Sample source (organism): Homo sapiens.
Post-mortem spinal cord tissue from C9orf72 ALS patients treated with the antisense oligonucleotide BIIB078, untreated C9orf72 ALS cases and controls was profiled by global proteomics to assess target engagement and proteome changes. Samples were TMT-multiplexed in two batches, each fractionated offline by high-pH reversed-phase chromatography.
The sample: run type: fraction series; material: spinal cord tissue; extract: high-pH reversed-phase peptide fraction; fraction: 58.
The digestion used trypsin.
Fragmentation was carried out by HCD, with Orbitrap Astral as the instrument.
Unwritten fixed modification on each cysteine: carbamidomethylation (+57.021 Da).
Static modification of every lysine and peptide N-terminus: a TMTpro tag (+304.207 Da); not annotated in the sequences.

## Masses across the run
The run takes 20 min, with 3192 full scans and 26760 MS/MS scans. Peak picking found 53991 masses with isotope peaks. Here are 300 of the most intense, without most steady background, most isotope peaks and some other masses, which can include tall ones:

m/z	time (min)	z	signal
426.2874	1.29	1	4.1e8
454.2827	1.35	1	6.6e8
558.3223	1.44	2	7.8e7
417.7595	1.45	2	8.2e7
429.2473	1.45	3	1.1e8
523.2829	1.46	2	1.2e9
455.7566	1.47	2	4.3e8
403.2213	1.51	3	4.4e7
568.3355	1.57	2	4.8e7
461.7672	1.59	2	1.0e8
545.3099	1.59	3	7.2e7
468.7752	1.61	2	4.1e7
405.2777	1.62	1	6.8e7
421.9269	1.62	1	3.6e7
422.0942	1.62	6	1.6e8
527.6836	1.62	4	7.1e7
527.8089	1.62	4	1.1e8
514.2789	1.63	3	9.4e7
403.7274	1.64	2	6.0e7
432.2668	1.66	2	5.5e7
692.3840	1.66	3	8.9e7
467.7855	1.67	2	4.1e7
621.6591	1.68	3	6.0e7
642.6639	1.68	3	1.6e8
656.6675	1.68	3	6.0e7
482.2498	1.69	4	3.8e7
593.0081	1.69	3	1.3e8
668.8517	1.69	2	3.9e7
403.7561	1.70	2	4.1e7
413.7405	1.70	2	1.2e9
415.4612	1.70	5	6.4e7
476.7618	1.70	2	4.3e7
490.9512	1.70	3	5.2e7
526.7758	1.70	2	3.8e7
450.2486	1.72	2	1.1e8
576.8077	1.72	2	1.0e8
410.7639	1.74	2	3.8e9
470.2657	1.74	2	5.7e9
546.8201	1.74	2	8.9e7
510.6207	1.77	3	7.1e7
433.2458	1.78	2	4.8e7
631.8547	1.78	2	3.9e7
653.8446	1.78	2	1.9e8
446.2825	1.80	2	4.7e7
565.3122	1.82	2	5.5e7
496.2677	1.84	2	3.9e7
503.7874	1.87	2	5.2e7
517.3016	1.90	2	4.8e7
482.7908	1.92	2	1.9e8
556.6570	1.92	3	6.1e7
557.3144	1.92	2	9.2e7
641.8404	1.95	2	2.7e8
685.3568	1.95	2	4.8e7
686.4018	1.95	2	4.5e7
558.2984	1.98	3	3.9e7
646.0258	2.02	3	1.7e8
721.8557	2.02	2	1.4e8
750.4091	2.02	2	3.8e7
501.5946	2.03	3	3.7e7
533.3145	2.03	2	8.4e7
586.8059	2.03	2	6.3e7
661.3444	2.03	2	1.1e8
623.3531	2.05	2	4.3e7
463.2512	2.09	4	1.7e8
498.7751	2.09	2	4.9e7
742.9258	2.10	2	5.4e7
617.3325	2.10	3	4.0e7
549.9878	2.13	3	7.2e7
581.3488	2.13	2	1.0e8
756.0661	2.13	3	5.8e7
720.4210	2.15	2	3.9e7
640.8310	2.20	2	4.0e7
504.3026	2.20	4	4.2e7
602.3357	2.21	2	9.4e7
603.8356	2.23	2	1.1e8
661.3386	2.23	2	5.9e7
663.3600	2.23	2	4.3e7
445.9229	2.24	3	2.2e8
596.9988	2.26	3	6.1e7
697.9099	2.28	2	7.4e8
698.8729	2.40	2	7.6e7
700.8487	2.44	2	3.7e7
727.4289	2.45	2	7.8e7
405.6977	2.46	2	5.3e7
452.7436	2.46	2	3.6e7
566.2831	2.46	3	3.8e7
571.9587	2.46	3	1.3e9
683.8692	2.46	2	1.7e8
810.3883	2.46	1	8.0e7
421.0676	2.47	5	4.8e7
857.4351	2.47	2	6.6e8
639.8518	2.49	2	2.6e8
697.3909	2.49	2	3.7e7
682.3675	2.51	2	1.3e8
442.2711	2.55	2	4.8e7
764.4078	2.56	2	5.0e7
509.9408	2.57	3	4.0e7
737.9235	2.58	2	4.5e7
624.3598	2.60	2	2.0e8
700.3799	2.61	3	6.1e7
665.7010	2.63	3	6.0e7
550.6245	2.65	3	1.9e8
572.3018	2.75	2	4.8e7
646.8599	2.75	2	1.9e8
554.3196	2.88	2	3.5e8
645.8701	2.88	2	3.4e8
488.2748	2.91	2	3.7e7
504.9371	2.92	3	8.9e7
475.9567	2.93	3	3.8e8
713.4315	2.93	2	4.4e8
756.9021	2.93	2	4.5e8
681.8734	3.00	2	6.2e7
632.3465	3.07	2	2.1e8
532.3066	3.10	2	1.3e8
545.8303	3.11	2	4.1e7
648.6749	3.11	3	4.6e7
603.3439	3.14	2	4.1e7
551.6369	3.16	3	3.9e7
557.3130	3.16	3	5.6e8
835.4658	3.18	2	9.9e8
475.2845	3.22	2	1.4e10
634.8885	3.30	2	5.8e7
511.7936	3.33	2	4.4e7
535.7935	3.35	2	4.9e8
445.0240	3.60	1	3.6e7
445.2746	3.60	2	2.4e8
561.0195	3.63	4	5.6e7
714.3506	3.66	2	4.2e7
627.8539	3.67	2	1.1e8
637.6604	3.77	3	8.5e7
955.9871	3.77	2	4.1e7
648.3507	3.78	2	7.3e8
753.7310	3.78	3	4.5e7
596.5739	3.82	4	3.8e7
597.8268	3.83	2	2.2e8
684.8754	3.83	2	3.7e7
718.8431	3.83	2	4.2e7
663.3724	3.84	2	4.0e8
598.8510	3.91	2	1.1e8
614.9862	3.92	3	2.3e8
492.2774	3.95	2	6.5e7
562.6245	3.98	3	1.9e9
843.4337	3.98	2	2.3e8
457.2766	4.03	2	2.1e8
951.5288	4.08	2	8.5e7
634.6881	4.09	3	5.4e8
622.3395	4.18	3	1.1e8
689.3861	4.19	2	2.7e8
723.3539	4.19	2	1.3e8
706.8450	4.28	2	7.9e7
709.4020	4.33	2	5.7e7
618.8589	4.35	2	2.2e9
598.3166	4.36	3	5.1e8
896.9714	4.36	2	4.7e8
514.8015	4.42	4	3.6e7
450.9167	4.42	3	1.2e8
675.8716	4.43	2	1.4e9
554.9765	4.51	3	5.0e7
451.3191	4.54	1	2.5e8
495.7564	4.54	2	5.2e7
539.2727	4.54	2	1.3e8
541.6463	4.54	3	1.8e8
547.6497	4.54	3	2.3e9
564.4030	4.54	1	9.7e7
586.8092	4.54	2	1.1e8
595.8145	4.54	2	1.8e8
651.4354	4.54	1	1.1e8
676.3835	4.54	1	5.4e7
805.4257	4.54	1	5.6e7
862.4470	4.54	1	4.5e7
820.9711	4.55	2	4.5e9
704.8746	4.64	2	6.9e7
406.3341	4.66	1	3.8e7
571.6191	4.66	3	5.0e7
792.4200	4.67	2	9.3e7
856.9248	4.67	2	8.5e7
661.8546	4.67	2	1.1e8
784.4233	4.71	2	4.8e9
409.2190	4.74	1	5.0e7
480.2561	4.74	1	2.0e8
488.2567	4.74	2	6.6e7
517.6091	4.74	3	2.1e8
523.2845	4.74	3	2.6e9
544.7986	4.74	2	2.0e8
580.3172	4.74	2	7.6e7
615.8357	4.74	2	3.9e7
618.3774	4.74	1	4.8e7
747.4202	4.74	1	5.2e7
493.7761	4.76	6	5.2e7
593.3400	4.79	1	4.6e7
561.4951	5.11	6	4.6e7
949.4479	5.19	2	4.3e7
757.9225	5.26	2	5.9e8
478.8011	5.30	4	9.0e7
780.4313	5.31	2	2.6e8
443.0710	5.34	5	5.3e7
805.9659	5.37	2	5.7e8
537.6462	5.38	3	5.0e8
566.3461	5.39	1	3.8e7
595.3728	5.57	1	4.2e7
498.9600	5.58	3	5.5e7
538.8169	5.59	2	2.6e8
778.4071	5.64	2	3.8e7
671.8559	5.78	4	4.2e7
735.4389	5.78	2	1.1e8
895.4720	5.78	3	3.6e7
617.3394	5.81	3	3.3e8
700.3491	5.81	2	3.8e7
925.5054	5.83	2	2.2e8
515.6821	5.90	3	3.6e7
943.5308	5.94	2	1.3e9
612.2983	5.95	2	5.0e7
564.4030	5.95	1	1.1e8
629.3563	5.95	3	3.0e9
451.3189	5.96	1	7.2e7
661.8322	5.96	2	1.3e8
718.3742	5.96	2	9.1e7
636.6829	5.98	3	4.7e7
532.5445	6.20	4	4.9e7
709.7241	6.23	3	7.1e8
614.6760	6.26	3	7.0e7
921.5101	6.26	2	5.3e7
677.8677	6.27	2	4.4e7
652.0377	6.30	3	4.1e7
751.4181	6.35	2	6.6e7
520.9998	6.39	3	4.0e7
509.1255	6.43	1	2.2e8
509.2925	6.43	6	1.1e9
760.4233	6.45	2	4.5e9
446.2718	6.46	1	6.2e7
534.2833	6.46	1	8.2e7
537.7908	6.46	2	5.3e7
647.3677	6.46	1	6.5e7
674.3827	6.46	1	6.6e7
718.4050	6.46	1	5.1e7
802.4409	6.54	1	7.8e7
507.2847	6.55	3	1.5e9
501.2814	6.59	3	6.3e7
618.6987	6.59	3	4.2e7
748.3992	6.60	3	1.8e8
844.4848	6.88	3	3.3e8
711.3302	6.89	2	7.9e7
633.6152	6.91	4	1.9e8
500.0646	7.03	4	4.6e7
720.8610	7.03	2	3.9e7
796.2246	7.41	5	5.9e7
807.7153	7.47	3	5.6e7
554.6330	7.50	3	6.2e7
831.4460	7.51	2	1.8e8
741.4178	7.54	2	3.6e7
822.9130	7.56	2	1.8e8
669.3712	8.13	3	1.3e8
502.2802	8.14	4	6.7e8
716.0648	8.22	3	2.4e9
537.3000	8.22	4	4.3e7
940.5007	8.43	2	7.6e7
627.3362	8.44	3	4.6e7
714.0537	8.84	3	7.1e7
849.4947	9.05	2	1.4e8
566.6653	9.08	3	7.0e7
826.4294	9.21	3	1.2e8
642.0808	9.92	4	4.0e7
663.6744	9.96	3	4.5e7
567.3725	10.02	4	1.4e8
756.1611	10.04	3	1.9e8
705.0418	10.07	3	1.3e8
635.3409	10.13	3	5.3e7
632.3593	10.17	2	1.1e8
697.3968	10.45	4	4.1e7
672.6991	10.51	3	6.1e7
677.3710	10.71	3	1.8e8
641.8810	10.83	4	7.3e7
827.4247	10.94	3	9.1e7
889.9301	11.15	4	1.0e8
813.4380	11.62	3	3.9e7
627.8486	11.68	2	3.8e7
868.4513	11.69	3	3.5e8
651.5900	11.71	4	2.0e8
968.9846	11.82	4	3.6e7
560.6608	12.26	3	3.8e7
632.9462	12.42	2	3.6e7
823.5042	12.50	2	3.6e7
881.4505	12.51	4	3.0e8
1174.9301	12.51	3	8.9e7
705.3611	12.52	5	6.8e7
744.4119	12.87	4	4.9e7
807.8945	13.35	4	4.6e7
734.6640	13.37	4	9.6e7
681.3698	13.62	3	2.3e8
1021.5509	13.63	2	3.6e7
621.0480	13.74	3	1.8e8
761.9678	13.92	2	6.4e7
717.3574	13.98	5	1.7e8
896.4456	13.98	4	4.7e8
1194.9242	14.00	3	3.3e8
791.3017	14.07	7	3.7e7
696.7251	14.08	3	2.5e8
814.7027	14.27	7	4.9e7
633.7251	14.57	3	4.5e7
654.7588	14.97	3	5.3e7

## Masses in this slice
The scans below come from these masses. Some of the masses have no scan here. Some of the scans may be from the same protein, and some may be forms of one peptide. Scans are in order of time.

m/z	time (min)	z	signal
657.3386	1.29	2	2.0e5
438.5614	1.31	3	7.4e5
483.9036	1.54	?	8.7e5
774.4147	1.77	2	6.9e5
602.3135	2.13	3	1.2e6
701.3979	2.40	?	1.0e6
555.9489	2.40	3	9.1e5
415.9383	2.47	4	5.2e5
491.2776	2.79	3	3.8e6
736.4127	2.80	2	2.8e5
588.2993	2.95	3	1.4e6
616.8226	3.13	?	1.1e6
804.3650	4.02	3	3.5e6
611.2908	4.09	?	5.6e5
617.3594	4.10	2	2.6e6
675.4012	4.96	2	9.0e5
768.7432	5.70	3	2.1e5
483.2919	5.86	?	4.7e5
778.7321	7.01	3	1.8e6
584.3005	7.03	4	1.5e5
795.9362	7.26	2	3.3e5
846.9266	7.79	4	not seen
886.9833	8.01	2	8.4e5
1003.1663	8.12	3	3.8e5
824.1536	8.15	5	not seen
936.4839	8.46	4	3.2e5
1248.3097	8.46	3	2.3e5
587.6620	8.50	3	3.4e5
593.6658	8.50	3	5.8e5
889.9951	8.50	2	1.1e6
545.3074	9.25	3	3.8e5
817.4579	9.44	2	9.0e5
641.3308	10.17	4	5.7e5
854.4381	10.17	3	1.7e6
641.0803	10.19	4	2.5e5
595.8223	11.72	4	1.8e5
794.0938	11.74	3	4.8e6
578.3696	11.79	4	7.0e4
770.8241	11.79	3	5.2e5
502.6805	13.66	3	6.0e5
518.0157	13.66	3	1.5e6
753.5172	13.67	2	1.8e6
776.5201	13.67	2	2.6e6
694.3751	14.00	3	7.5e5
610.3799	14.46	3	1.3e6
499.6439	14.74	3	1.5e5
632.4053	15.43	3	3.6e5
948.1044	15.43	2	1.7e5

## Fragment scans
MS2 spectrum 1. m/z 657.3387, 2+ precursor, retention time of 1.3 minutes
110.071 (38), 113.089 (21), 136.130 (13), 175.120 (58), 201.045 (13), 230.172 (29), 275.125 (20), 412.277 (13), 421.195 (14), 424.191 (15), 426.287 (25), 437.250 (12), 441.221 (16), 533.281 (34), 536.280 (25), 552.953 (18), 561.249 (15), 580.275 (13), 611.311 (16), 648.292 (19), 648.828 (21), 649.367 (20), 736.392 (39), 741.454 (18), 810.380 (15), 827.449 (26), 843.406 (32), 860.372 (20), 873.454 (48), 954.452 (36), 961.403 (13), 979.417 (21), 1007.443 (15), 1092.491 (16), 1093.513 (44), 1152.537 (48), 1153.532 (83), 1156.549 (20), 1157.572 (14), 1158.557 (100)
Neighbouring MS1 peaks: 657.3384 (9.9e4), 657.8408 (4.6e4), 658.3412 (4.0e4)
Matches:
1. CALSHHER (95%)
From: Serotransferrin (TF, P02787)
Identified fragments: y1 = 175.120, y3 = 441.221, b2 = 536.280, b3 = 649.367, b4 = 736.392, b5 = 873.454, y3-NH3 = 424.191, y4-NH3 = 561.249, y5-NH3 = 648.292, a1 = 437.250, precursor-NH3++ = 648.828, H immonium = 110.071

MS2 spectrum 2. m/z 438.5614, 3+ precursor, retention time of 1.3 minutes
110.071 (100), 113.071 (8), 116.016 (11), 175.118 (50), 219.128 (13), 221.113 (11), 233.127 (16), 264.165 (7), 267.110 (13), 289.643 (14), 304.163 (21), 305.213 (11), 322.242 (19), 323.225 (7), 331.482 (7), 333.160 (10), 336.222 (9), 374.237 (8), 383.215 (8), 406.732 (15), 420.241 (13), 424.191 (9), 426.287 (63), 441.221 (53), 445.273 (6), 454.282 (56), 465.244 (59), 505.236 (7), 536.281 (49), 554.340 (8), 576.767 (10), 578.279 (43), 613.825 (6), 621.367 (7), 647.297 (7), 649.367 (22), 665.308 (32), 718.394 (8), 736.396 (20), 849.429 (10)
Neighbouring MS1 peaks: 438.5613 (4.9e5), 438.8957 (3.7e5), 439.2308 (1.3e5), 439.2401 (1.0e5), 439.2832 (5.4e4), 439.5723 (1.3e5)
Same neutral mass as scan 1, in a different charge state and at about the same time. The peaks in common include that scan's b2, b3, b4, y1 and y3.
Matches:
1. CALSHHER (99%)
From: Serotransferrin (TF, P02787)
Identified fragments: y1 = 175.118, y2 = 304.163, y3 = 441.221, y3++ = 221.113, y4 = 578.279, y4++ = 289.643, y5 = 665.308, y5++ = 333.160, y7 = 849.429, b1 = 465.244, b2 = 536.281, b3 = 649.367, b4 = 736.396, y3-NH3 = 424.191, y5-H2O = 647.297, b4-H2O = 718.394, a3 = 621.367, internal HE = 267.110, H immonium = 110.071, tag ion = 305.213

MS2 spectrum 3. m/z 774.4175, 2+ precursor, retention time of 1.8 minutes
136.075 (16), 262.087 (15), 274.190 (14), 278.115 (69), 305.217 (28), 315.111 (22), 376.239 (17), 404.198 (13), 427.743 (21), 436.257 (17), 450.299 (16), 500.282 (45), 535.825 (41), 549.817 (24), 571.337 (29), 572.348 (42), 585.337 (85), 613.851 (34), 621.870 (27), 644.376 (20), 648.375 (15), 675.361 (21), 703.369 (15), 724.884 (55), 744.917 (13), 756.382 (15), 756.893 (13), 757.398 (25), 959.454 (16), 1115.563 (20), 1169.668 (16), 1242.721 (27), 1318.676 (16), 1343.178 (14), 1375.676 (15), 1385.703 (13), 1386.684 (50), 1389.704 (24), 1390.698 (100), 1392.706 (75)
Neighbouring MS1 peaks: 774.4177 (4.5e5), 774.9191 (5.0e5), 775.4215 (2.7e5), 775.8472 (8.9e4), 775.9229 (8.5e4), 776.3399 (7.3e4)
Matches:
1. QRPGQQVATCV (99%)
From: Cold shock domain-containing protein E1 (CSDE1, O75534)
Identified fragments: y2 = 278.115, y9 = 959.454, y10 = 1115.563, b5++ = 436.257, b6++ = 500.282, b7++ = 549.817, b8 = 1169.668, b8++ = 585.337, b2-NH3 = 572.348, b5-NH3++ = 427.743

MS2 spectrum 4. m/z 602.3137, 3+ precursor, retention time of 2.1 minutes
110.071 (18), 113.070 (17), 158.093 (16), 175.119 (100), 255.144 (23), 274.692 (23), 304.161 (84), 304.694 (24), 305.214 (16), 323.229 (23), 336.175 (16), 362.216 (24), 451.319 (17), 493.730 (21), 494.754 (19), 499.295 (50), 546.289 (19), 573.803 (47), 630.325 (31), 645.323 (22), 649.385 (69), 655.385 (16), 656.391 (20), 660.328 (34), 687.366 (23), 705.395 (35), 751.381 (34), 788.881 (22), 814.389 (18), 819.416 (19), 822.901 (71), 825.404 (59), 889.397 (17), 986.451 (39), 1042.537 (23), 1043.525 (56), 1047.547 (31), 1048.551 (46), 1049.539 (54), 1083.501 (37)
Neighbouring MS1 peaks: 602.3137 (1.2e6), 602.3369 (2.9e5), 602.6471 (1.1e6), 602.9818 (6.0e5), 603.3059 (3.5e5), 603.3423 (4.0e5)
Matches:
1. FRNPPGGDNLEER (99%)
From: Cell cycle control protein 50A (TMEM30A, Q9NV96)
Identified fragments: y1 = 175.119, y2 = 304.161, y4 = 546.289, y5 = 660.328, y8 = 889.397, y9 = 986.451, y9++ = 493.730, y10 = 1083.501, b2++ = 304.694, b9++ = 630.325, b11++ = 751.381, y1-NH3 = 158.093, b3-NH3 = 705.395, tag ion = 305.214

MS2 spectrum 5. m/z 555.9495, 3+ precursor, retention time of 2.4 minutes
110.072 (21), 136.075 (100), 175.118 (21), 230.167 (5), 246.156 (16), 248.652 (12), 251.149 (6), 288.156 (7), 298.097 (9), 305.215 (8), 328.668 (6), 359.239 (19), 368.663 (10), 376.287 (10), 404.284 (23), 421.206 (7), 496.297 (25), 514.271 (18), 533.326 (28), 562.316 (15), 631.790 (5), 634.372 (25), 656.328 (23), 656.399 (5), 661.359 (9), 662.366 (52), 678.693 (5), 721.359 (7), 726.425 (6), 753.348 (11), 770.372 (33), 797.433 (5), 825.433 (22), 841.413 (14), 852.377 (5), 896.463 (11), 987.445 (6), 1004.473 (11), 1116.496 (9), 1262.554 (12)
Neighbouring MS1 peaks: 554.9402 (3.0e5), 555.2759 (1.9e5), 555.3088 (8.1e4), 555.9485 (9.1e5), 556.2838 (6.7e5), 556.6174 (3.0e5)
Matches:
1. VEEYANCHLAR (99%)
From: Serotransferrin (TF, P02787)
Identified fragments: y1 = 175.118, y2 = 246.156, y3 = 359.239, y4 = 496.297, y4++ = 248.652, y5 = 656.328, y5++ = 328.668, y6 = 770.372, y7 = 841.413, y7++ = 421.206, y8 = 1004.473, y10 = 1262.554, y10++ = 631.790, b1 = 404.284, b2 = 533.326, b3 = 662.366, b4 = 825.433, b5 = 896.463, y6-NH3 = 753.348, y8-NH3 = 987.445, y9-NH3 = 1116.496, a1 = 376.287, a3 = 634.372, a4 = 797.433, internal HL = 251.149, internal CH = 298.097, H immonium = 110.072, Y immonium = 136.075, tag ion = 305.215

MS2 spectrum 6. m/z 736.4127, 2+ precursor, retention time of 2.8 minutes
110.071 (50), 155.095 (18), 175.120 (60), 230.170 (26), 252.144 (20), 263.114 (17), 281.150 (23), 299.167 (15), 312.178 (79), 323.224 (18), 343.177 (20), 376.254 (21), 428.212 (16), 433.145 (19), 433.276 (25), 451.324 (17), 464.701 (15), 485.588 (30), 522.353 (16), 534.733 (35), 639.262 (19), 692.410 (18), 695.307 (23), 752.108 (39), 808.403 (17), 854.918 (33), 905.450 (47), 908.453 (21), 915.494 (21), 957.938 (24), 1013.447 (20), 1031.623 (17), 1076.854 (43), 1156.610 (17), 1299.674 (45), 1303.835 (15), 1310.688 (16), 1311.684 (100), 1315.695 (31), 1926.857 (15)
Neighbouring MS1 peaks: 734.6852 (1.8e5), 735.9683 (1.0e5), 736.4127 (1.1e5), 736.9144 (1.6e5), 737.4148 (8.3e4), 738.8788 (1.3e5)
Matches:
1. QLTAELAEHR (90%)
From: PH and SEC7 domain-containing protein 2 (PSD2, Q9BQI7)
Identified fragments: y1 = 175.120, y2 = 312.178, b1 = 433.276, b7 = 1031.623, y7-NH3 = 808.403, y8-H2O = 908.453, H immonium = 110.071

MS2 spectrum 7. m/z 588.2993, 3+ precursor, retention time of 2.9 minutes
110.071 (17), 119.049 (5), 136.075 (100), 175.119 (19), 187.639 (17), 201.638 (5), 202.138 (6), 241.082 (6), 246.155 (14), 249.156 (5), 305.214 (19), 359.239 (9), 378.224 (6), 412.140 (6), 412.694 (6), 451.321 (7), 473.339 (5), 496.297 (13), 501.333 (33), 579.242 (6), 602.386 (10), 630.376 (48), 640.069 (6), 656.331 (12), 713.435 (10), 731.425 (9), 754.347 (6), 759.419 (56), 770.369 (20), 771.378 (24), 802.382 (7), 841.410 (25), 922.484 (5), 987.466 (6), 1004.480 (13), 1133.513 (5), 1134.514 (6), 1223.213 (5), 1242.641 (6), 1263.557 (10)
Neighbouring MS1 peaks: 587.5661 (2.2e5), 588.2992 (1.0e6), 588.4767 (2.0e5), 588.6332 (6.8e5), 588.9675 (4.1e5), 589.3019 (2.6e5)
Relative to scan 5, this peptide measures about 97.05 Da heavier. Shared peaks include scan 5's y1, y2, y3, y4, y5, y6, y7 and y8. Shifted by that mass: scan 5's b1 to 501.333 (b2 here), b2 to 630.376 (b3 here), b3 to 759.419 (b4 here), b4 to 922.484 (b5 here).
Matches:
1. PVEEYANCHLAR (99%)
From: Serotransferrin (TF, P02787)
Identified fragments: y1 = 175.119, y2 = 246.155, y3 = 359.239, y4 = 496.297, y5 = 656.331, y6 = 770.369, y7 = 841.410, y8 = 1004.480, y9 = 1133.513, b2 = 501.333, b3 = 630.376, b4 = 759.419, b5 = 922.484, y7-NH3++ = 412.694, a2 = 473.339, a3 = 602.386, a4 = 731.425, internal NCH = 412.140, H immonium = 110.071, Y immonium = 136.075, tag ion = 305.214, y9 13C = 1134.514

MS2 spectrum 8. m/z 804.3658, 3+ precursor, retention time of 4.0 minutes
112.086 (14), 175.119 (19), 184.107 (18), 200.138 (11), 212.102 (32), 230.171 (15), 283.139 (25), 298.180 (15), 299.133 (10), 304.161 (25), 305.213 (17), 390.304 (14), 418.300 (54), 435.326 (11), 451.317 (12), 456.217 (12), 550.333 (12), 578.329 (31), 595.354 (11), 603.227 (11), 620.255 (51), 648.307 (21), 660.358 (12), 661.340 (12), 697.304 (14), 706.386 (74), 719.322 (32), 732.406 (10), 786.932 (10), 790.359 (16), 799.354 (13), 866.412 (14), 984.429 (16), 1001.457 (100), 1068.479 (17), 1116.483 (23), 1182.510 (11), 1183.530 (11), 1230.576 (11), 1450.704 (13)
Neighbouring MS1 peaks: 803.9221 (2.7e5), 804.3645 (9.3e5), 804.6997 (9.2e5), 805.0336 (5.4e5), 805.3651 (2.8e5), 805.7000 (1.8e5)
Matches:
1. LCQCSDNIDPNAVGNCNR (99%)
From: Laminin subunit gamma-1 (LAMC1, P11047)
Identified fragments: y1 = 175.119, y5 = 620.255, y6 = 719.322, y7 = 790.359, y9 = 1001.457, y10 = 1116.483, b1 = 418.300, b2 = 578.329, b3 = 706.386, b4 = 866.412, b6 = 1068.479, b7 = 1182.510, y5-NH3 = 603.227, y9-NH3 = 984.429, a1 = 390.304, a2 = 550.333, internal PN-CO = 184.107, internal PN = 212.102, internal PNA = 283.139, R-NH3 immonium = 112.086, tag ion = 305.213

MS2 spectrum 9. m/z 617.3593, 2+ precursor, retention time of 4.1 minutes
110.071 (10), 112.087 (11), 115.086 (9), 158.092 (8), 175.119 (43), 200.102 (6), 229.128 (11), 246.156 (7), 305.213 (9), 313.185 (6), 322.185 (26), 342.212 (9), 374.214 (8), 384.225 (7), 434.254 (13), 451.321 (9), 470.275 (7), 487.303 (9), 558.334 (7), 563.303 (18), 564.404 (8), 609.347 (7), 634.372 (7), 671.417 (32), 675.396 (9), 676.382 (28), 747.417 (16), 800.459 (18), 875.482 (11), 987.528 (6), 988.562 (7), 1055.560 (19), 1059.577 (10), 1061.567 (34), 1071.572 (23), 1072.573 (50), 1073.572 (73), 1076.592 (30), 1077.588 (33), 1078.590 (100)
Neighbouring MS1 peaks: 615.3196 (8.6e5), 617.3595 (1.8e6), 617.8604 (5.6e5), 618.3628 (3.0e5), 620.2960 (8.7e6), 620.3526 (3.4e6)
Matches:
1. EEIAQLAR (99%)
From: Sigma non-opioid intracellular receptor 1 (SIGMAR1, Q99720)
Identified fragments: y1 = 175.119, y2 = 246.156, y4 = 487.303, y5 = 558.334, y6 = 671.417, y7 = 800.459, b1 = 434.254, b2 = 563.303, b3 = 676.382, b4 = 747.417, b5 = 875.482, b6 = 988.562, y1-NH3 = 158.092, y2-NH3 = 229.128, y3-NH3 = 342.212, y4-NH3 = 470.275, internal IAQ = 313.185, internal AQLA = 384.225, R-NH3 immonium = 112.087, tag ion = 305.213

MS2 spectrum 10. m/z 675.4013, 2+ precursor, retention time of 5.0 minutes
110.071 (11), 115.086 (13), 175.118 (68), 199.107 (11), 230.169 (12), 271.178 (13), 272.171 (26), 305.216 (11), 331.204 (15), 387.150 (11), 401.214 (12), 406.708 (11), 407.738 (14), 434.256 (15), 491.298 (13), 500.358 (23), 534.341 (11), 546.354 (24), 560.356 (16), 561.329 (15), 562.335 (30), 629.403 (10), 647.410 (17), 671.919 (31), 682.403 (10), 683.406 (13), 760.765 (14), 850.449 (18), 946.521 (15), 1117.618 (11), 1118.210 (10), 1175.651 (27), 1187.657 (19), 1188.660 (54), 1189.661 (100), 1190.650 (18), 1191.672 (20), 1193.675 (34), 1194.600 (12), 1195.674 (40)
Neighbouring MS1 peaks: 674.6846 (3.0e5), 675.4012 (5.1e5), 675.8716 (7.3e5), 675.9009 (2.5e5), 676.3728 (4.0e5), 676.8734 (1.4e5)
Matches:
1. VTSEEVIIR (99%)
From: Neuroplastin (NPTN, Q9Y639)
Identified fragments: y1 = 175.118, y4 = 500.358, y5 = 629.403, y8 = 946.521, b5 = 850.449, y2-NH3 = 271.178, tag ion = 305.216

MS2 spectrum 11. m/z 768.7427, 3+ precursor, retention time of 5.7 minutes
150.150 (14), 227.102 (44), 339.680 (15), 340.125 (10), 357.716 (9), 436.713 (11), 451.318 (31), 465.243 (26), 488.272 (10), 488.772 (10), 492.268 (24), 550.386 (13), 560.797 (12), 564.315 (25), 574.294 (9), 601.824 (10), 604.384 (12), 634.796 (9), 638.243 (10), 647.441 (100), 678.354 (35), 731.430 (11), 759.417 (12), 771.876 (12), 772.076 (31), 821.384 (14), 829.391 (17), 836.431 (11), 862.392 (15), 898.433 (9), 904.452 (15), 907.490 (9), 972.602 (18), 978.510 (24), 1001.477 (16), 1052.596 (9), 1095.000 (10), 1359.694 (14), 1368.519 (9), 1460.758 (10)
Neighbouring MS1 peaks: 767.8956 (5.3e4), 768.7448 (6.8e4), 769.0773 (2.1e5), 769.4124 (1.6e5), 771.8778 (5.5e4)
Matches:
1. CVNPENENAPEVPVK (99%)
From: Plexin-A1 (PLXNA1, Q9UIW2)
Identified fragments: y1 = 451.318, y2 = 550.386, y3 = 647.441, y6 = 972.602, b1 = 465.243, b2 = 564.315, b3 = 678.354, b5 = 904.452

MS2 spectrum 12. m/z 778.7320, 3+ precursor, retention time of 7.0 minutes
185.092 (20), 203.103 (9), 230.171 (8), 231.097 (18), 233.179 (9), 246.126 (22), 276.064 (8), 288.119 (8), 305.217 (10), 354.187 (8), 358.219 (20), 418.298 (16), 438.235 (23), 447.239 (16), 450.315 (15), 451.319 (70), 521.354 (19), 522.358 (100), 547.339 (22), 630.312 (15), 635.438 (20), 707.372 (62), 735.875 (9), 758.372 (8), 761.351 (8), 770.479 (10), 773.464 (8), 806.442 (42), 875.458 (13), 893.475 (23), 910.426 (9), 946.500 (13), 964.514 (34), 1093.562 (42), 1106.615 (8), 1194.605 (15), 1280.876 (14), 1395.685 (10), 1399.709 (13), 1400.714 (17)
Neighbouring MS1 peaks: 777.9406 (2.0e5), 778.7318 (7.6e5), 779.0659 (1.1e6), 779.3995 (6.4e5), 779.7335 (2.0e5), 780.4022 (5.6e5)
Matches:
1. IECVSAETTEDCIAK (99%)
From: Serotransferrin (TF, P02787)
Identified fragments: y1 = 451.319, y2 = 522.358, y3 = 635.438, b1 = 418.298, b2 = 547.339, b3 = 707.372, b4 = 806.442, b5 = 893.475, b6 = 964.514, b7 = 1093.562, b8 = 1194.605, y5-NH3++ = 447.239, b5-H2O = 875.458, b6-H2O = 946.500, internal TT-H2O = 185.092, internal TT = 203.103, internal ET = 231.097, internal DC = 276.064, internal SAE = 288.119, tag ion = 305.217

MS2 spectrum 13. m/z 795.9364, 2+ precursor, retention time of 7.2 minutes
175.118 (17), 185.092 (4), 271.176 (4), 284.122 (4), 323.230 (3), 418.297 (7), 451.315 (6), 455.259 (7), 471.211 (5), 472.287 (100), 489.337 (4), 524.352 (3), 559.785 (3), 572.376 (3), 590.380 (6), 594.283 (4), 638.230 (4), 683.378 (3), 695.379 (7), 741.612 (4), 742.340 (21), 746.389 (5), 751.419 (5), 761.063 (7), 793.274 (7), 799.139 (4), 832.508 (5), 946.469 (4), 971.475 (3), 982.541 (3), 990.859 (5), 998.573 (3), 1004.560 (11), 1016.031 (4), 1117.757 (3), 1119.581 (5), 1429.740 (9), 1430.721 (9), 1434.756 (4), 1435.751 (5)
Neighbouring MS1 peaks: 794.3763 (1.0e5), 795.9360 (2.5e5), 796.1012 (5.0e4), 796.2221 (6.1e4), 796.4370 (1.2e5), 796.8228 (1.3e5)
Matches:
1. LATLEGDDPSLR (99%)
From: PH and SEC7 domain-containing protein 2 (PSD2, Q9BQI7)
Identified fragments: y1 = 175.118, y4 = 472.287, b1 = 418.297, b2 = 489.337, b3 = 590.380, b5 = 832.508, b7 = 1004.560, b8 = 1119.581, y2-NH3 = 271.176, y4-NH3 = 455.259, y7-NH3 = 742.340, b3-H2O = 572.376, internal PS = 185.092

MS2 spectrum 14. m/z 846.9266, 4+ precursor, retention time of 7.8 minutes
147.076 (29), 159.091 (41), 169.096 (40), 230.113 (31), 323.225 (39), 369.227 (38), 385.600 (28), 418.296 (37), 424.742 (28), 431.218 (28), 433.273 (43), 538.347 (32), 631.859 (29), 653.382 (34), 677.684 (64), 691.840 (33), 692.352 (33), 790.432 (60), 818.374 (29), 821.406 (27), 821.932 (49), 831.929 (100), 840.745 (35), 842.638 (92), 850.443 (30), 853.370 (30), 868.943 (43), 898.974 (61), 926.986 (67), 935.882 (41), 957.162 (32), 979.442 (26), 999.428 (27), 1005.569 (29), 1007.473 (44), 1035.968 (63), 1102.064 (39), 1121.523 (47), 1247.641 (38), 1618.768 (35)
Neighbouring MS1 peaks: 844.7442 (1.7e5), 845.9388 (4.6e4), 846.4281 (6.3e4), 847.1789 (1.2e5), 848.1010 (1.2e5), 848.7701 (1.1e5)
Matches:
1. QGSDEWGGPAELGPGEAGPGWQDKPPR via the M+1 peak (70%)
2. QGSDEWGGPAELGPGEAGPGWQ[+0.9840]DKPPR (15%)
From: Protein Smaug homolog 2 (SAMD4B, Q5PRF9)
Identified fragments for the first candidate: y3 = 369.227, y15++ = 926.986, b1 = 433.273, b4 = 692.352, b5 = 821.406, b6 = 1007.473, b8 = 1121.523, W immonium = 159.091

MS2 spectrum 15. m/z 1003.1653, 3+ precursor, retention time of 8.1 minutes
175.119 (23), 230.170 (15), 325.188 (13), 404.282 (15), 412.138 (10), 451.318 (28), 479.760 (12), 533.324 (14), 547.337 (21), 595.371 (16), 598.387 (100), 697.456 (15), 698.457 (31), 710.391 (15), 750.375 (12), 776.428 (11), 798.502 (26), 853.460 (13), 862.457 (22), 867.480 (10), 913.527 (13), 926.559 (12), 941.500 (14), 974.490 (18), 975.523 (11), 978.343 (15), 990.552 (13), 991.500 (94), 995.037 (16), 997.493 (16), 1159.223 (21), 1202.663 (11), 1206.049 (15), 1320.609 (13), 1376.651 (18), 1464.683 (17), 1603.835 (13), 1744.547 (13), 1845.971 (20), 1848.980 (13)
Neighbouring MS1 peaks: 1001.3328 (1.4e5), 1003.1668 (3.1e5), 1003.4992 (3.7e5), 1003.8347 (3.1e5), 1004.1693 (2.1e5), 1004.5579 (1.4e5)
Matches:
1. VEQNSEPCAGSSSESDLQTVFK (90%)
From: Putative E3 ubiquitin-protein ligase UBR7 (UBR7, Q8N806)
Identified fragments: y1 = 451.318, y2 = 598.387, y3 = 697.456, y4 = 798.502, y5 = 926.559, b1 = 404.282, b2 = 533.324, b5 = 862.457, b6 = 991.500, b10 = 1376.651, precursor-NH3+++ = 997.493

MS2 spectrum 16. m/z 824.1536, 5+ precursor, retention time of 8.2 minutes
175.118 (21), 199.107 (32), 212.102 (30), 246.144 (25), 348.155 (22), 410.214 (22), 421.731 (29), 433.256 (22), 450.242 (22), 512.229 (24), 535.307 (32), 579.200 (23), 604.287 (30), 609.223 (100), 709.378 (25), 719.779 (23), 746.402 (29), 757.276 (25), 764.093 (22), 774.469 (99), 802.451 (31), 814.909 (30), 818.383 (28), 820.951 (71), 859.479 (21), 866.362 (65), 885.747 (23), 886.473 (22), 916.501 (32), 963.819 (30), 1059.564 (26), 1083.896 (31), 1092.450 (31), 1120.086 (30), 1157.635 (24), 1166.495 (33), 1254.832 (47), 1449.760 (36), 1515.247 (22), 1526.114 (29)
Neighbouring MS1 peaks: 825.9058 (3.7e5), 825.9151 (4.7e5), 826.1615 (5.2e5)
Matches:
1. ETPNLGPYSPCVLCACNGHSETCDPETGVCNCR via the M+1 peak (80%)
2. ETPNLGPYSPCVLCACN[+0.9840]GHSETCDPETGVCNCR (5%)
From: Laminin subunit gamma-1 (LAMC1, P11047)
Identified fragments for the first candidate: y1 = 175.118, y4 = 609.223, y7 = 866.362, y9 = 1092.450, b2 = 535.307, b4 = 746.402, b5 = 859.479, b6 = 916.501, internal PYS = 348.155

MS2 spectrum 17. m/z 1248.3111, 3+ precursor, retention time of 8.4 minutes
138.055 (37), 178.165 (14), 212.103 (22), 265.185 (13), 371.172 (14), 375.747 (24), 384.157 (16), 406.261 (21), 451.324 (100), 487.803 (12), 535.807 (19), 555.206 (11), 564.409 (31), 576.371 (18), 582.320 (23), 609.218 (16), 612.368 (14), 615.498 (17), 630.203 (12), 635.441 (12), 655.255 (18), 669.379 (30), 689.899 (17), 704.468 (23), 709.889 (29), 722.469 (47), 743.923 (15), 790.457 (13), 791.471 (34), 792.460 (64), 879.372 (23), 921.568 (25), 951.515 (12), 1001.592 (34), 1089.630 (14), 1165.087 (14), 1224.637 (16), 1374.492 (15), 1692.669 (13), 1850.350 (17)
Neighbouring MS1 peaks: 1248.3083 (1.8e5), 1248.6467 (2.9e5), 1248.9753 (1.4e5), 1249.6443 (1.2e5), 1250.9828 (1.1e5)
Matches:
1. TVASQPISTQTLVEGENDEQSSTDQASAIK (90%)
From: E3 ubiquitin-protein ligase UBR4 (UBR4, Q5T4S7)
Identified fragments: y1 = 451.324, y2 = 564.409, y3 = 635.441, y4 = 722.469, y6 = 921.568, b1 = 406.261, b3 = 576.371, b5 = 791.471, b7 = 1001.592, y4-H2O = 704.468

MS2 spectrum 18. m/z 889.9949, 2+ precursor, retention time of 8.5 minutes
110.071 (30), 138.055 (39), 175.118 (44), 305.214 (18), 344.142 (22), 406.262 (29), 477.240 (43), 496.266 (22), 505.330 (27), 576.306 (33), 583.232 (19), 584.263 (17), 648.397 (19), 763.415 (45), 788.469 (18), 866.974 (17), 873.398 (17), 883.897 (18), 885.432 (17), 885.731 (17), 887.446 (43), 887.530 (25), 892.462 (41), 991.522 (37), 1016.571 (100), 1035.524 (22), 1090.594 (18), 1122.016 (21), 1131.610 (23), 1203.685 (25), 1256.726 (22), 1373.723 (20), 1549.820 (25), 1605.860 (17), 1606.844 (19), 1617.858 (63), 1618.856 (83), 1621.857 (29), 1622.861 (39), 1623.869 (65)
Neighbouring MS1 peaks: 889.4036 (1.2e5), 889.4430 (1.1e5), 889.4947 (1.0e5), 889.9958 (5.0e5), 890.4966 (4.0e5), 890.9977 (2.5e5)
Matches:
1. TEIDEVVLVGGSTR (99%)
From: Heat shock 70 kDa protein 13 (HSPA13, P48723)
Identified fragments: y1 = 175.118, y5 = 477.240, y6 = 576.306, y8 = 788.469, y9 = 887.530, y10 = 1016.571, y11 = 1131.610, y13 = 1373.723, b1 = 406.262, b3 = 648.397, b4 = 763.415, b5 = 892.462, b6 = 991.522, b7 = 1090.594, b8 = 1203.685, internal DEV = 344.142, tag ion = 305.214

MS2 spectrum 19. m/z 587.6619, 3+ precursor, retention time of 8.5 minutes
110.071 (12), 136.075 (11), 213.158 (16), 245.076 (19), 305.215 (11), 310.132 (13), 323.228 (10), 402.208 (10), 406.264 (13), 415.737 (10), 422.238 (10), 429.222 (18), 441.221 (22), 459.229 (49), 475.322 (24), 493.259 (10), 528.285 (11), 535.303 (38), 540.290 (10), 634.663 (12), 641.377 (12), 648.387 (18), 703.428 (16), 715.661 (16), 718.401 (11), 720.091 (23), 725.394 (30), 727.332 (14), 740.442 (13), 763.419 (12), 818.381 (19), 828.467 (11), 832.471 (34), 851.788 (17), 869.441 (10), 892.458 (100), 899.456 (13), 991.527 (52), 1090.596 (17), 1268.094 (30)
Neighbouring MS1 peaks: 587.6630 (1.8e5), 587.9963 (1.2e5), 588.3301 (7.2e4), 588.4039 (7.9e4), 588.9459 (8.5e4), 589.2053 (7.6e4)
Matches:
1. TEIDEVVLVGGST[-18.0106]R (50%)
2. TEIDEVVLVGGS[-18.0106]TR (40%)
From: Heat shock 70 kDa protein 13 (HSPA13, P48723)
Identified fragments for the first candidate: y4 = 402.208, y5 = 459.229, b1 = 406.264, b2 = 535.303, b3 = 648.387, b4 = 763.419, b5 = 892.458, b6 = 991.527, b7 = 1090.596, y5-H2O = 441.221, y6-H2O = 540.290, internal VL = 213.158, internal DE = 245.076, tag ion = 305.215

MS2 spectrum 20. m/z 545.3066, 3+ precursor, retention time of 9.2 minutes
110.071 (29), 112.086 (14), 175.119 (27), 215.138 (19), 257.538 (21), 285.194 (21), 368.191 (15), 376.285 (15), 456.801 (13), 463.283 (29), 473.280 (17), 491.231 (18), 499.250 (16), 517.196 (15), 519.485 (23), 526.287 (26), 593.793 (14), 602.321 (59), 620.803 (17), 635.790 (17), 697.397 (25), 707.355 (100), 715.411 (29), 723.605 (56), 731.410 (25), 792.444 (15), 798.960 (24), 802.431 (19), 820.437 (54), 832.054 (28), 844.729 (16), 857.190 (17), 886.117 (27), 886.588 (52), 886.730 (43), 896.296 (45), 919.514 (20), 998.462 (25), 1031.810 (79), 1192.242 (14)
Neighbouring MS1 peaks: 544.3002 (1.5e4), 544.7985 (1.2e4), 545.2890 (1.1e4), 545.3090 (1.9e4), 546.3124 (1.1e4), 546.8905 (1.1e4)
Matches:
1. SAEDLVLEGAGLR (99%)
From: Laminin subunit gamma-1 (LAMC1, P11047)
Identified fragments: y1 = 175.119, y5 = 473.280, y6 = 602.321, y7 = 715.411, b2 = 463.283, b4 = 707.355, b5 = 820.437, b6 = 919.514, y7-H2O = 697.397, b5-H2O = 802.431, a5 = 792.444, R-NH3 immonium = 112.086

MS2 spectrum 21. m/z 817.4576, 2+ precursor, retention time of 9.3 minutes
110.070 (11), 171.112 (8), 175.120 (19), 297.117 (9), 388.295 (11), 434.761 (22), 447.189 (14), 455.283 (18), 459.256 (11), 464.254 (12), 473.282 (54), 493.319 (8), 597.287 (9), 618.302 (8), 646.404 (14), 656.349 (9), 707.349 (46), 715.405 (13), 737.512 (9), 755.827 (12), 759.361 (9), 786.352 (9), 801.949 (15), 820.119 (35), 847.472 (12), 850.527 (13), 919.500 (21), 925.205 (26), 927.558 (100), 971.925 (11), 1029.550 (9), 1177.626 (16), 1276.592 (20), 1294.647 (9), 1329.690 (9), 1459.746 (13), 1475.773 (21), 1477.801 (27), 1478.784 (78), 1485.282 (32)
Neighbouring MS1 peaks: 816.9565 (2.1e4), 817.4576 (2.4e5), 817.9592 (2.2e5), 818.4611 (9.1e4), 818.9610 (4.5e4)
Same neutral mass as scan 20, at another charge and at about the same time. Recurring here: that scan's b4, b6, y1, y5 and y7.
Matches:
1. SAEDLVLEGAGLR (60%)
From: Laminin subunit gamma-1 (LAMC1, P11047), if the peptide is right
Identified fragments: y1 = 175.120, y5 = 473.282, y7 = 715.405, y9 = 927.558, b4 = 707.349, b6 = 919.500, internal LVLE = 455.283

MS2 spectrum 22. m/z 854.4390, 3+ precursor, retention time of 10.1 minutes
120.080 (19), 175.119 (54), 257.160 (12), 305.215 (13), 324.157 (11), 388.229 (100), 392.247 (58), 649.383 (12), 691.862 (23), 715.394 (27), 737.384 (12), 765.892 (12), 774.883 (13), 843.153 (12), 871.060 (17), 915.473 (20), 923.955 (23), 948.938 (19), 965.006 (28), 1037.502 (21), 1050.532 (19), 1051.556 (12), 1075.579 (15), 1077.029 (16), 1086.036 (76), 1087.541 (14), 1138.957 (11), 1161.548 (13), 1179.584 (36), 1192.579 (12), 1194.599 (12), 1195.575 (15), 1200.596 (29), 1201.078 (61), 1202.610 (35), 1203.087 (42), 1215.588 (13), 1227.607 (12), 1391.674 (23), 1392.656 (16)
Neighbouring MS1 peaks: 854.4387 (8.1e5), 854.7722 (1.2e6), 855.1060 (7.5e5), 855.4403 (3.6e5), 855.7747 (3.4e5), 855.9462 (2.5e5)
Matches:
1. SPPELGERPDELGFVMDNVR (90%)
From: Plexin-A1 (PLXNA1, Q9UIW2)
Identified fragments: y1 = 175.119, y3 = 388.229, y9 = 1050.532, y10 = 1179.584, y12 = 1391.674, y16++ = 923.955, b1 = 392.247, b4 = 715.394, b10++ = 691.862, b17++ = 1087.541, y2-NH3 = 257.160, y19-NH3++ = 1077.029, internal PPE = 324.157, F immonium = 120.080, tag ion = 305.215

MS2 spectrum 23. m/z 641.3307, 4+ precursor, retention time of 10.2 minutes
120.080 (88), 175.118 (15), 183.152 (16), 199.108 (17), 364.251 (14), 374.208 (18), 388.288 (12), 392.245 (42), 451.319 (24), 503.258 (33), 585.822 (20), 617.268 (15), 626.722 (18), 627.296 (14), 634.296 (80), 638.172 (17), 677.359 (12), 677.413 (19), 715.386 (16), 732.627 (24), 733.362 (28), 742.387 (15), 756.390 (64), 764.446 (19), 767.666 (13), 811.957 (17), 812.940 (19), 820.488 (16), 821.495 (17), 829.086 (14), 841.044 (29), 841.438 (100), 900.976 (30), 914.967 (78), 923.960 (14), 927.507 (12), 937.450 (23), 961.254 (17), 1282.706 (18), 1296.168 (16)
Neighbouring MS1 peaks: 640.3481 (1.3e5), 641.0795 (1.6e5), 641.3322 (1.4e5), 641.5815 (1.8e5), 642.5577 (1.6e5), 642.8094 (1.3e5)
Matches:
1. SPPELGERPDELGFVMDNVR via the M+1 peak (99%)
From: Plexin-A1 (PLXNA1, Q9UIW2)
Identified fragments: y1 = 175.118, y4 = 503.258, y5 = 634.296, y6 = 733.362, y8 = 937.450, y16++ = 923.960, b1 = 392.245, b4 = 715.386, b8++ = 585.822, b11++ = 756.390, b13++ = 841.438, b14++ = 914.967, y5-NH3 = 617.268, a1 = 364.251, F immonium = 120.080

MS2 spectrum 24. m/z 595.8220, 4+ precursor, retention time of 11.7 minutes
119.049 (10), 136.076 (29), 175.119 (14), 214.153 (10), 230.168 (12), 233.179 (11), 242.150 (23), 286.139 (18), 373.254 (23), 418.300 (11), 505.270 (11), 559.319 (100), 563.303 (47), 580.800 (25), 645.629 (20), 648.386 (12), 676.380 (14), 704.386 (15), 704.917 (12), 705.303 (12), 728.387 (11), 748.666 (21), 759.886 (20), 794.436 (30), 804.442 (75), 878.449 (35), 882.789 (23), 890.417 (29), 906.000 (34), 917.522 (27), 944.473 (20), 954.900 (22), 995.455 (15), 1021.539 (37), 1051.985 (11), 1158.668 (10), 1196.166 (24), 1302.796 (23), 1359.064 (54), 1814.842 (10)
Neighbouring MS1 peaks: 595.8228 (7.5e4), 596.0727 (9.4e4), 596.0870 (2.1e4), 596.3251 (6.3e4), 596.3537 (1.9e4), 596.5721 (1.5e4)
Matches:
1. EELQLLQEQGSYVGEVVR (90%)
From: 26S proteasome regulatory subunit 8 (PSMC5, P62195)
Identified fragments: y1 = 175.119, y3 = 373.254, y5 = 559.319, b2 = 563.303, b3 = 676.380, b4 = 804.442, b5 = 917.522, b7 = 1158.668, a3 = 648.386, internal VGE = 286.139, Y immonium = 136.076

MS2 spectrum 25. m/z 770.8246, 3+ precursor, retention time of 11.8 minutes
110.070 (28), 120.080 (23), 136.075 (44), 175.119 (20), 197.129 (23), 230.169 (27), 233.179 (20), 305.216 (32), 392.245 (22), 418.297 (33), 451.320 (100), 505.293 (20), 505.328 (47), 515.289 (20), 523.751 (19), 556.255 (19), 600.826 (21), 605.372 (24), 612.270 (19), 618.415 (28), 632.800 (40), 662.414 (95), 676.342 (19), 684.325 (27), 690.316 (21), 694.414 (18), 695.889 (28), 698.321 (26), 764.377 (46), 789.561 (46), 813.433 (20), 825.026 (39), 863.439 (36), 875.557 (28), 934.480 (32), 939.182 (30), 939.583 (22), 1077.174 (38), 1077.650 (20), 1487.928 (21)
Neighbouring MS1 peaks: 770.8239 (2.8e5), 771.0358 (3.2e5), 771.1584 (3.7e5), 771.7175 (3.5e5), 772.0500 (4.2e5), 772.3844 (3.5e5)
Matches:
1. SLLSGLLIKDPNK (99%)
From: RAC-gamma serine/threonine-protein kinase (AKT3, Q9Y243)
Identified fragments: y1 = 451.320, y3 = 662.414, y5++ = 605.372, b1 = 392.245, b2 = 505.328, b3 = 618.415, b6 = 875.557, b10++ = 825.026, tag ion = 305.216

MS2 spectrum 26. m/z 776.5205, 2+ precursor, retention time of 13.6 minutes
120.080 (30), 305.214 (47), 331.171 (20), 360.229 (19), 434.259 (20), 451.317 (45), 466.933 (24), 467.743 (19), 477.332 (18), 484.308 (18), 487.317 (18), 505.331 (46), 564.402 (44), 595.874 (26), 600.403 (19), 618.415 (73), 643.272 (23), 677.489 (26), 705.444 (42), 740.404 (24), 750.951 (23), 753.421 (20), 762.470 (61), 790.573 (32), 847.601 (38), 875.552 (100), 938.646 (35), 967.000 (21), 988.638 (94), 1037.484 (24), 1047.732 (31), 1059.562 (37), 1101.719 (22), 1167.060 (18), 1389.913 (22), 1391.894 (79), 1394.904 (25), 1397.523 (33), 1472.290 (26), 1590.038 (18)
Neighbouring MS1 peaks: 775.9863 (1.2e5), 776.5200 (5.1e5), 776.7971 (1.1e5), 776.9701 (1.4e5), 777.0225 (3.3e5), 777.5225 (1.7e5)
Relative to scan 25, the neutral mass is about 758.43 Da lighter. Shared peaks include scan 25's b2, b3, b6 and y1.
Matches:
1. SLLSGLLIK (99%)
From: RAC-gamma serine/threonine-protein kinase (AKT3, Q9Y243)
Identified fragments: y1 = 451.317, y2 = 564.402, y3 = 677.489, y4 = 790.573, y5 = 847.601, b2 = 505.331, b3 = 618.415, b4 = 705.444, b5 = 762.470, b6 = 875.552, b7 = 988.638, b8 = 1101.719, b2-H2O = 487.317, b3-H2O = 600.403, a2 = 477.332, tag ion = 305.214

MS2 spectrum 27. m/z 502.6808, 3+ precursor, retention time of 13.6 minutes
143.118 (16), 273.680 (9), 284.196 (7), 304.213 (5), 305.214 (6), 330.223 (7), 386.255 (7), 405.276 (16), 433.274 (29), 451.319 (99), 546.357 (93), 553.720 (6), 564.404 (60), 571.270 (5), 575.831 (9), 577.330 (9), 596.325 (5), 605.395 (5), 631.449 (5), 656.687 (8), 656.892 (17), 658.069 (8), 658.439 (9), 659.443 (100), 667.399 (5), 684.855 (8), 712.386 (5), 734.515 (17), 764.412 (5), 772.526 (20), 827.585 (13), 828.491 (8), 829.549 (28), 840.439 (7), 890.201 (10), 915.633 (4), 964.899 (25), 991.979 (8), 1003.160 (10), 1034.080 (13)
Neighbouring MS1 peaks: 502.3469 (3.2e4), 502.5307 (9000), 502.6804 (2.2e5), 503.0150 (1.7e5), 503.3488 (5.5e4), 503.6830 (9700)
Matches:
1. QLLIGLLK (99%)
From: Syndetin (VPS50, Q96JG6)
Identified fragments: y1 = 451.319, y2 = 564.404, y4 = 734.515, b1 = 433.274, b2 = 546.357, b3 = 659.443, b4 = 772.526, b5 = 829.549, a1 = 405.276, a3 = 631.449, internal LIG = 284.196, tag ion = 305.214

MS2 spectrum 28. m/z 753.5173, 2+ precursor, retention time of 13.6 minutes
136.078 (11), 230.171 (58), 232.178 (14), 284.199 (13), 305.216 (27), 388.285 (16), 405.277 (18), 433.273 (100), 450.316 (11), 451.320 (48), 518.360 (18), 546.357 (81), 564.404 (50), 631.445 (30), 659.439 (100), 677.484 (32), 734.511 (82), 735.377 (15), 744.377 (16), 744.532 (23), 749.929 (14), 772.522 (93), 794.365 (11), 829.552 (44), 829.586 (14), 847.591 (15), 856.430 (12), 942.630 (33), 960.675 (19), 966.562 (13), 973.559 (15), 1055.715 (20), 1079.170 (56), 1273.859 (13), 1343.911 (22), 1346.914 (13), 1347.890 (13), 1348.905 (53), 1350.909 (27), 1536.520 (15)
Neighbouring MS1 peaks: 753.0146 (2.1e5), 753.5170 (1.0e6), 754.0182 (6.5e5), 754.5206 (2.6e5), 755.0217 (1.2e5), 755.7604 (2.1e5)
Same neutral mass as scan 27, at another charge and at about the same time. The peaks in common include scan 27's b1, b2, b3, b4, b5, y1, y2 and y4.
Matches:
1. QLLIGLLK (99%)
From: Syndetin (VPS50, Q96JG6)
Identified fragments: y1 = 451.320, y2 = 564.404, y3 = 677.484, y4 = 734.511, y5 = 847.591, y6 = 960.675, b1 = 433.273, b2 = 546.357, b3 = 659.439, b4 = 772.522, b5 = 829.552, b6 = 942.630, b7 = 1055.715, a1 = 405.277, a2 = 518.360, a3 = 631.445, a4 = 744.532, internal LIG = 284.199, tag ion = 305.216

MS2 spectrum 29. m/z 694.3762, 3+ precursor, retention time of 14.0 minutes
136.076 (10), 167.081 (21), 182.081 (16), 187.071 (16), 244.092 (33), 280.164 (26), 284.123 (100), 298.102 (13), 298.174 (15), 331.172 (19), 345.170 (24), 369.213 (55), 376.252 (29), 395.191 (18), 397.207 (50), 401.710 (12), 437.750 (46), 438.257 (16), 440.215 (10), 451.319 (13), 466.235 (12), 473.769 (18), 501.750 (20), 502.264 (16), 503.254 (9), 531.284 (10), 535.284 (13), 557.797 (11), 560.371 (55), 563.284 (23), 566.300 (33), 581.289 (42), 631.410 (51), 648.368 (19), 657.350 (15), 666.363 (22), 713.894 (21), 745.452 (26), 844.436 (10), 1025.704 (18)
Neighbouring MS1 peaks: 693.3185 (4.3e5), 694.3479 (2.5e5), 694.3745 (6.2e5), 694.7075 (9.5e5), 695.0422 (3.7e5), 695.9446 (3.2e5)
Matches:
1. AIAANEADAVTLDAGLVY (80%)
From: Serotransferrin (TF, P02787), if the peptide is right
Identified fragments: y1 = 182.081, b1 = 376.252, b3 = 560.371, b4 = 631.410, b5 = 745.452, Y immonium = 136.076

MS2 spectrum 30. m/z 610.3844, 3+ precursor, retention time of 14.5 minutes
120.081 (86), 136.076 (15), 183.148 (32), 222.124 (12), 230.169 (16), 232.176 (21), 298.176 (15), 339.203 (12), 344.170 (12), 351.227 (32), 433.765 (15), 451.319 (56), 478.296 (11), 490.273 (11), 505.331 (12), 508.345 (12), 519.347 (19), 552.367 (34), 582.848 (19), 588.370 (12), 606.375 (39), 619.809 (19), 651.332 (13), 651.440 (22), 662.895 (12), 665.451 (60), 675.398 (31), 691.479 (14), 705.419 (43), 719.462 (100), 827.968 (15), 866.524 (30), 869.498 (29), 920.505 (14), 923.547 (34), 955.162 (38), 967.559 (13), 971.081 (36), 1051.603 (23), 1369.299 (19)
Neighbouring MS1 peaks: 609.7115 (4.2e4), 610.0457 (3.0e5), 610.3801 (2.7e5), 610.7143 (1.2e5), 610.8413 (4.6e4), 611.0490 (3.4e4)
Matches:
1. SLTLFGQLLTK (99%)
From: Plexin-A1 (PLXNA1, Q9UIW2)
Identified fragments: y1 = 451.319, y2 = 552.367, y3 = 665.451, b2 = 505.331, b3 = 606.375, b4 = 719.462, b5 = 866.524, b6 = 923.547, b7 = 1051.603, b3-H2O = 588.370, F immonium = 120.081

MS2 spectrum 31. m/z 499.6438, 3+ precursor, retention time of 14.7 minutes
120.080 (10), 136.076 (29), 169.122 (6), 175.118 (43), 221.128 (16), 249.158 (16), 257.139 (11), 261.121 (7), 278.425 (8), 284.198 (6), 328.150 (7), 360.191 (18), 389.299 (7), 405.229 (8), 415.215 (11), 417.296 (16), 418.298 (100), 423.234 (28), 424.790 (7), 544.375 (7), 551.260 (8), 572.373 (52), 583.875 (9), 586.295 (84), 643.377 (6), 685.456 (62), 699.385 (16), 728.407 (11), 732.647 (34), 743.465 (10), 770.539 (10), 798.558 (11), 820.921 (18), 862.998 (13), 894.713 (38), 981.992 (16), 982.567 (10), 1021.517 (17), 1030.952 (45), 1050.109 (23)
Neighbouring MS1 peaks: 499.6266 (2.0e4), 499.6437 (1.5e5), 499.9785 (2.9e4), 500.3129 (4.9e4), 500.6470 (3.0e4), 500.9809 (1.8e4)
Matches:
1. LPGLILYTFR (99%)
From: Mechanosensitive cation channel TMEM63A (TMEM63A, O94886)
Identified fragments: y1 = 175.118, y3 = 423.234, y4 = 586.295, y5 = 699.385, y8 = 982.567, b1 = 418.298, b3 = 572.373, b4 = 685.456, y3-H2O = 405.229, a3 = 544.375, internal GLI = 284.198, F immonium = 120.080, Y immonium = 136.076

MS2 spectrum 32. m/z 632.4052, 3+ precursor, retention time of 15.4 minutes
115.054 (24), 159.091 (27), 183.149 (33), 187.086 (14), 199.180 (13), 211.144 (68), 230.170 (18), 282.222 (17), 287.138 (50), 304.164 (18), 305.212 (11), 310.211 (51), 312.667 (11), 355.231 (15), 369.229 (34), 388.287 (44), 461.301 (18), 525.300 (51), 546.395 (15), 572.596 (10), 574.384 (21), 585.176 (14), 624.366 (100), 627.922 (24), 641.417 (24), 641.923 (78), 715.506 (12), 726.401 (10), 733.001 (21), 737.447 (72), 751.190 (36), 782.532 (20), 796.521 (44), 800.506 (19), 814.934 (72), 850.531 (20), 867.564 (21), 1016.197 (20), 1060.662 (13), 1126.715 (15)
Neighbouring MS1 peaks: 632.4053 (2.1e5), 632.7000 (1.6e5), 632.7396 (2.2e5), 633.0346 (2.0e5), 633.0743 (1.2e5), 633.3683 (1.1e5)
Matches:
1. GYVIIKPLVWV (99%)
From: Serum amyloid P-component (APCS, P02743)
Identified fragments: y2 = 304.164, b2 = 525.300, b3 = 624.366, b4 = 737.447, b5 = 850.531, b6++ = 641.923, b9++ = 796.521, internal PLV = 310.211, W immonium = 159.091, tag ion = 305.212

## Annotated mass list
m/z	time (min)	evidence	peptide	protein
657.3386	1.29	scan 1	CALSHHER	TF
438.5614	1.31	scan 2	CALSHHER	TF
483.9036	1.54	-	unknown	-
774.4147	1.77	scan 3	QRPGQQVATCV	CSDE1
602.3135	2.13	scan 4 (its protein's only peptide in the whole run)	FRNPPGGDNLEER	TMEM30A (rests on one peptide)
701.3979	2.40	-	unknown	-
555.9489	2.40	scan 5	VEEYANCHLAR	TF
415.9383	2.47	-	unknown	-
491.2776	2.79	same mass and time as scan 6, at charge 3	QLTAELAEHR	PSD2
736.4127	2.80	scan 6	QLTAELAEHR	PSD2
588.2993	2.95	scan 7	PVEEYANCHLAR	TF
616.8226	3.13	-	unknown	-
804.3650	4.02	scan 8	LCQCSDNIDPNAVGNCNR	LAMC1
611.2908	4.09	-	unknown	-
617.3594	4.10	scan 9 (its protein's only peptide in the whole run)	EEIAQLAR	SIGMAR1 (rests on one peptide)
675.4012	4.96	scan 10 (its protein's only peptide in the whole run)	VTSEEVIIR	NPTN (rests on one peptide)
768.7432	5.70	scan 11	CVNPENENAPEVPVK	PLXNA1
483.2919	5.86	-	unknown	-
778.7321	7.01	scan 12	IECVSAETTEDCIAK	TF
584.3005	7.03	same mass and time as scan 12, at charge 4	IECVSAETTEDCIAK	TF
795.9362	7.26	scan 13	LATLEGDDPSLR	PSD2
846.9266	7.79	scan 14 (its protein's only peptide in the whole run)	QGSDEWGGPAELGPGEAGPGWQDKPPR via the M+1 peak (uncertain)	SAMD4B (rests on one peptide)
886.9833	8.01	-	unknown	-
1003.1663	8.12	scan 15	VEQNSEPCAGSSSESDLQTVFK	UBR7
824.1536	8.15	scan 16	ETPNLGPYSPCVLCACNGHSETCDPETGVCNCR via the M+1 peak (uncertain)	LAMC1
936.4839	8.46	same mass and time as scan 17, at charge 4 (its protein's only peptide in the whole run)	TVASQPISTQTLVEGENDEQSSTDQASAIK	UBR4 (rests on one peptide)
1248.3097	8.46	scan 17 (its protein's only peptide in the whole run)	TVASQPISTQTLVEGENDEQSSTDQASAIK	UBR4 (rests on one peptide)
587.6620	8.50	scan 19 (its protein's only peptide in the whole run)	TEIDEVVLVGGST[-18.0106]R (site uncertain)	HSPA13 (rests on one peptide)
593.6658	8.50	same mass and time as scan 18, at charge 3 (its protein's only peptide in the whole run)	TEIDEVVLVGGSTR	HSPA13 (rests on one peptide)
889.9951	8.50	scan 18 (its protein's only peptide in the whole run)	TEIDEVVLVGGSTR	HSPA13 (rests on one peptide)
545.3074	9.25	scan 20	SAEDLVLEGAGLR	LAMC1
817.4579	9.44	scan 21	SAEDLVLEGAGLR (uncertain)	LAMC1, if the peptide is right
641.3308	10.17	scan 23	SPPELGERPDELGFVMDNVR via the M+1 peak	PLXNA1
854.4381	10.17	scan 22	SPPELGERPDELGFVMDNVR	PLXNA1
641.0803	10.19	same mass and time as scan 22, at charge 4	SPPELGERPDELGFVMDNVR	PLXNA1
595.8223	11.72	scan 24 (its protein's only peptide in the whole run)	EELQLLQEQGSYVGEVVR	PSMC5 (rests on one peptide)
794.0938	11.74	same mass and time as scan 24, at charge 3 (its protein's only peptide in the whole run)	EELQLLQEQGSYVGEVVR	PSMC5 (rests on one peptide)
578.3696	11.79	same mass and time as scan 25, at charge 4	SLLSGLLIKDPNK	AKT3
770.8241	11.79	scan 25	SLLSGLLIKDPNK	AKT3
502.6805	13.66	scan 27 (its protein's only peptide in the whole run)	QLLIGLLK	VPS50 (rests on one peptide)
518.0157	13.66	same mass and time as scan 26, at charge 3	SLLSGLLIK	AKT3
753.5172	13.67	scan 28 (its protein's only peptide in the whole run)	QLLIGLLK	VPS50 (rests on one peptide)
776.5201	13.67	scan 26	SLLSGLLIK	AKT3
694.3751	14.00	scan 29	AIAANEADAVTLDAGLVY (uncertain)	TF, if the peptide is right
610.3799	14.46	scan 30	SLTLFGQLLTK	PLXNA1
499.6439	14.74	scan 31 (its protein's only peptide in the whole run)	LPGLILYTFR	TMEM63A (rests on one peptide)
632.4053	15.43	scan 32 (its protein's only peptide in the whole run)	GYVIIKPLVWV	APCS (rests on one peptide)
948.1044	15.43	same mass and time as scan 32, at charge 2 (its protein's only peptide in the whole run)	GYVIIKPLVWV	APCS (rests on one peptide)

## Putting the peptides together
- Scans 1, 2, 5, 7 and 12: 4 peptides of Serotransferrin (TF, P02787). These scans cover residues 364-371, 385-399 and 589-600 of its 698 residues. Scan 29 may belong here too.
- Scans 6 and 13: 2 peptides of PH and SEC7 domain-containing protein 2 (PSD2, Q9BQI7). These scans cover residues 669-678 and 733-744 of its 771 residues.
- Scans 8, 16 and 20: 3 peptides of Laminin subunit gamma-1 (LAMC1, P11047). These scans cover residues 591-603, 711-743 and 827-844 of its 1609 residues. Scan 21 may belong here too.
- Scans 11, 22, 23 and 30: 3 peptides of Plexin-A1 (PLXNA1, Q9UIW2). These scans cover residues 1115-1134, 1354-1364 and 1507-1521 of its 1896 residues.
- Scans 25 and 26: 2 peptides of RAC-gamma serine/threonine-protein kinase (AKT3, Q9Y243). These scans cover residues 375-387 of its 479 residues.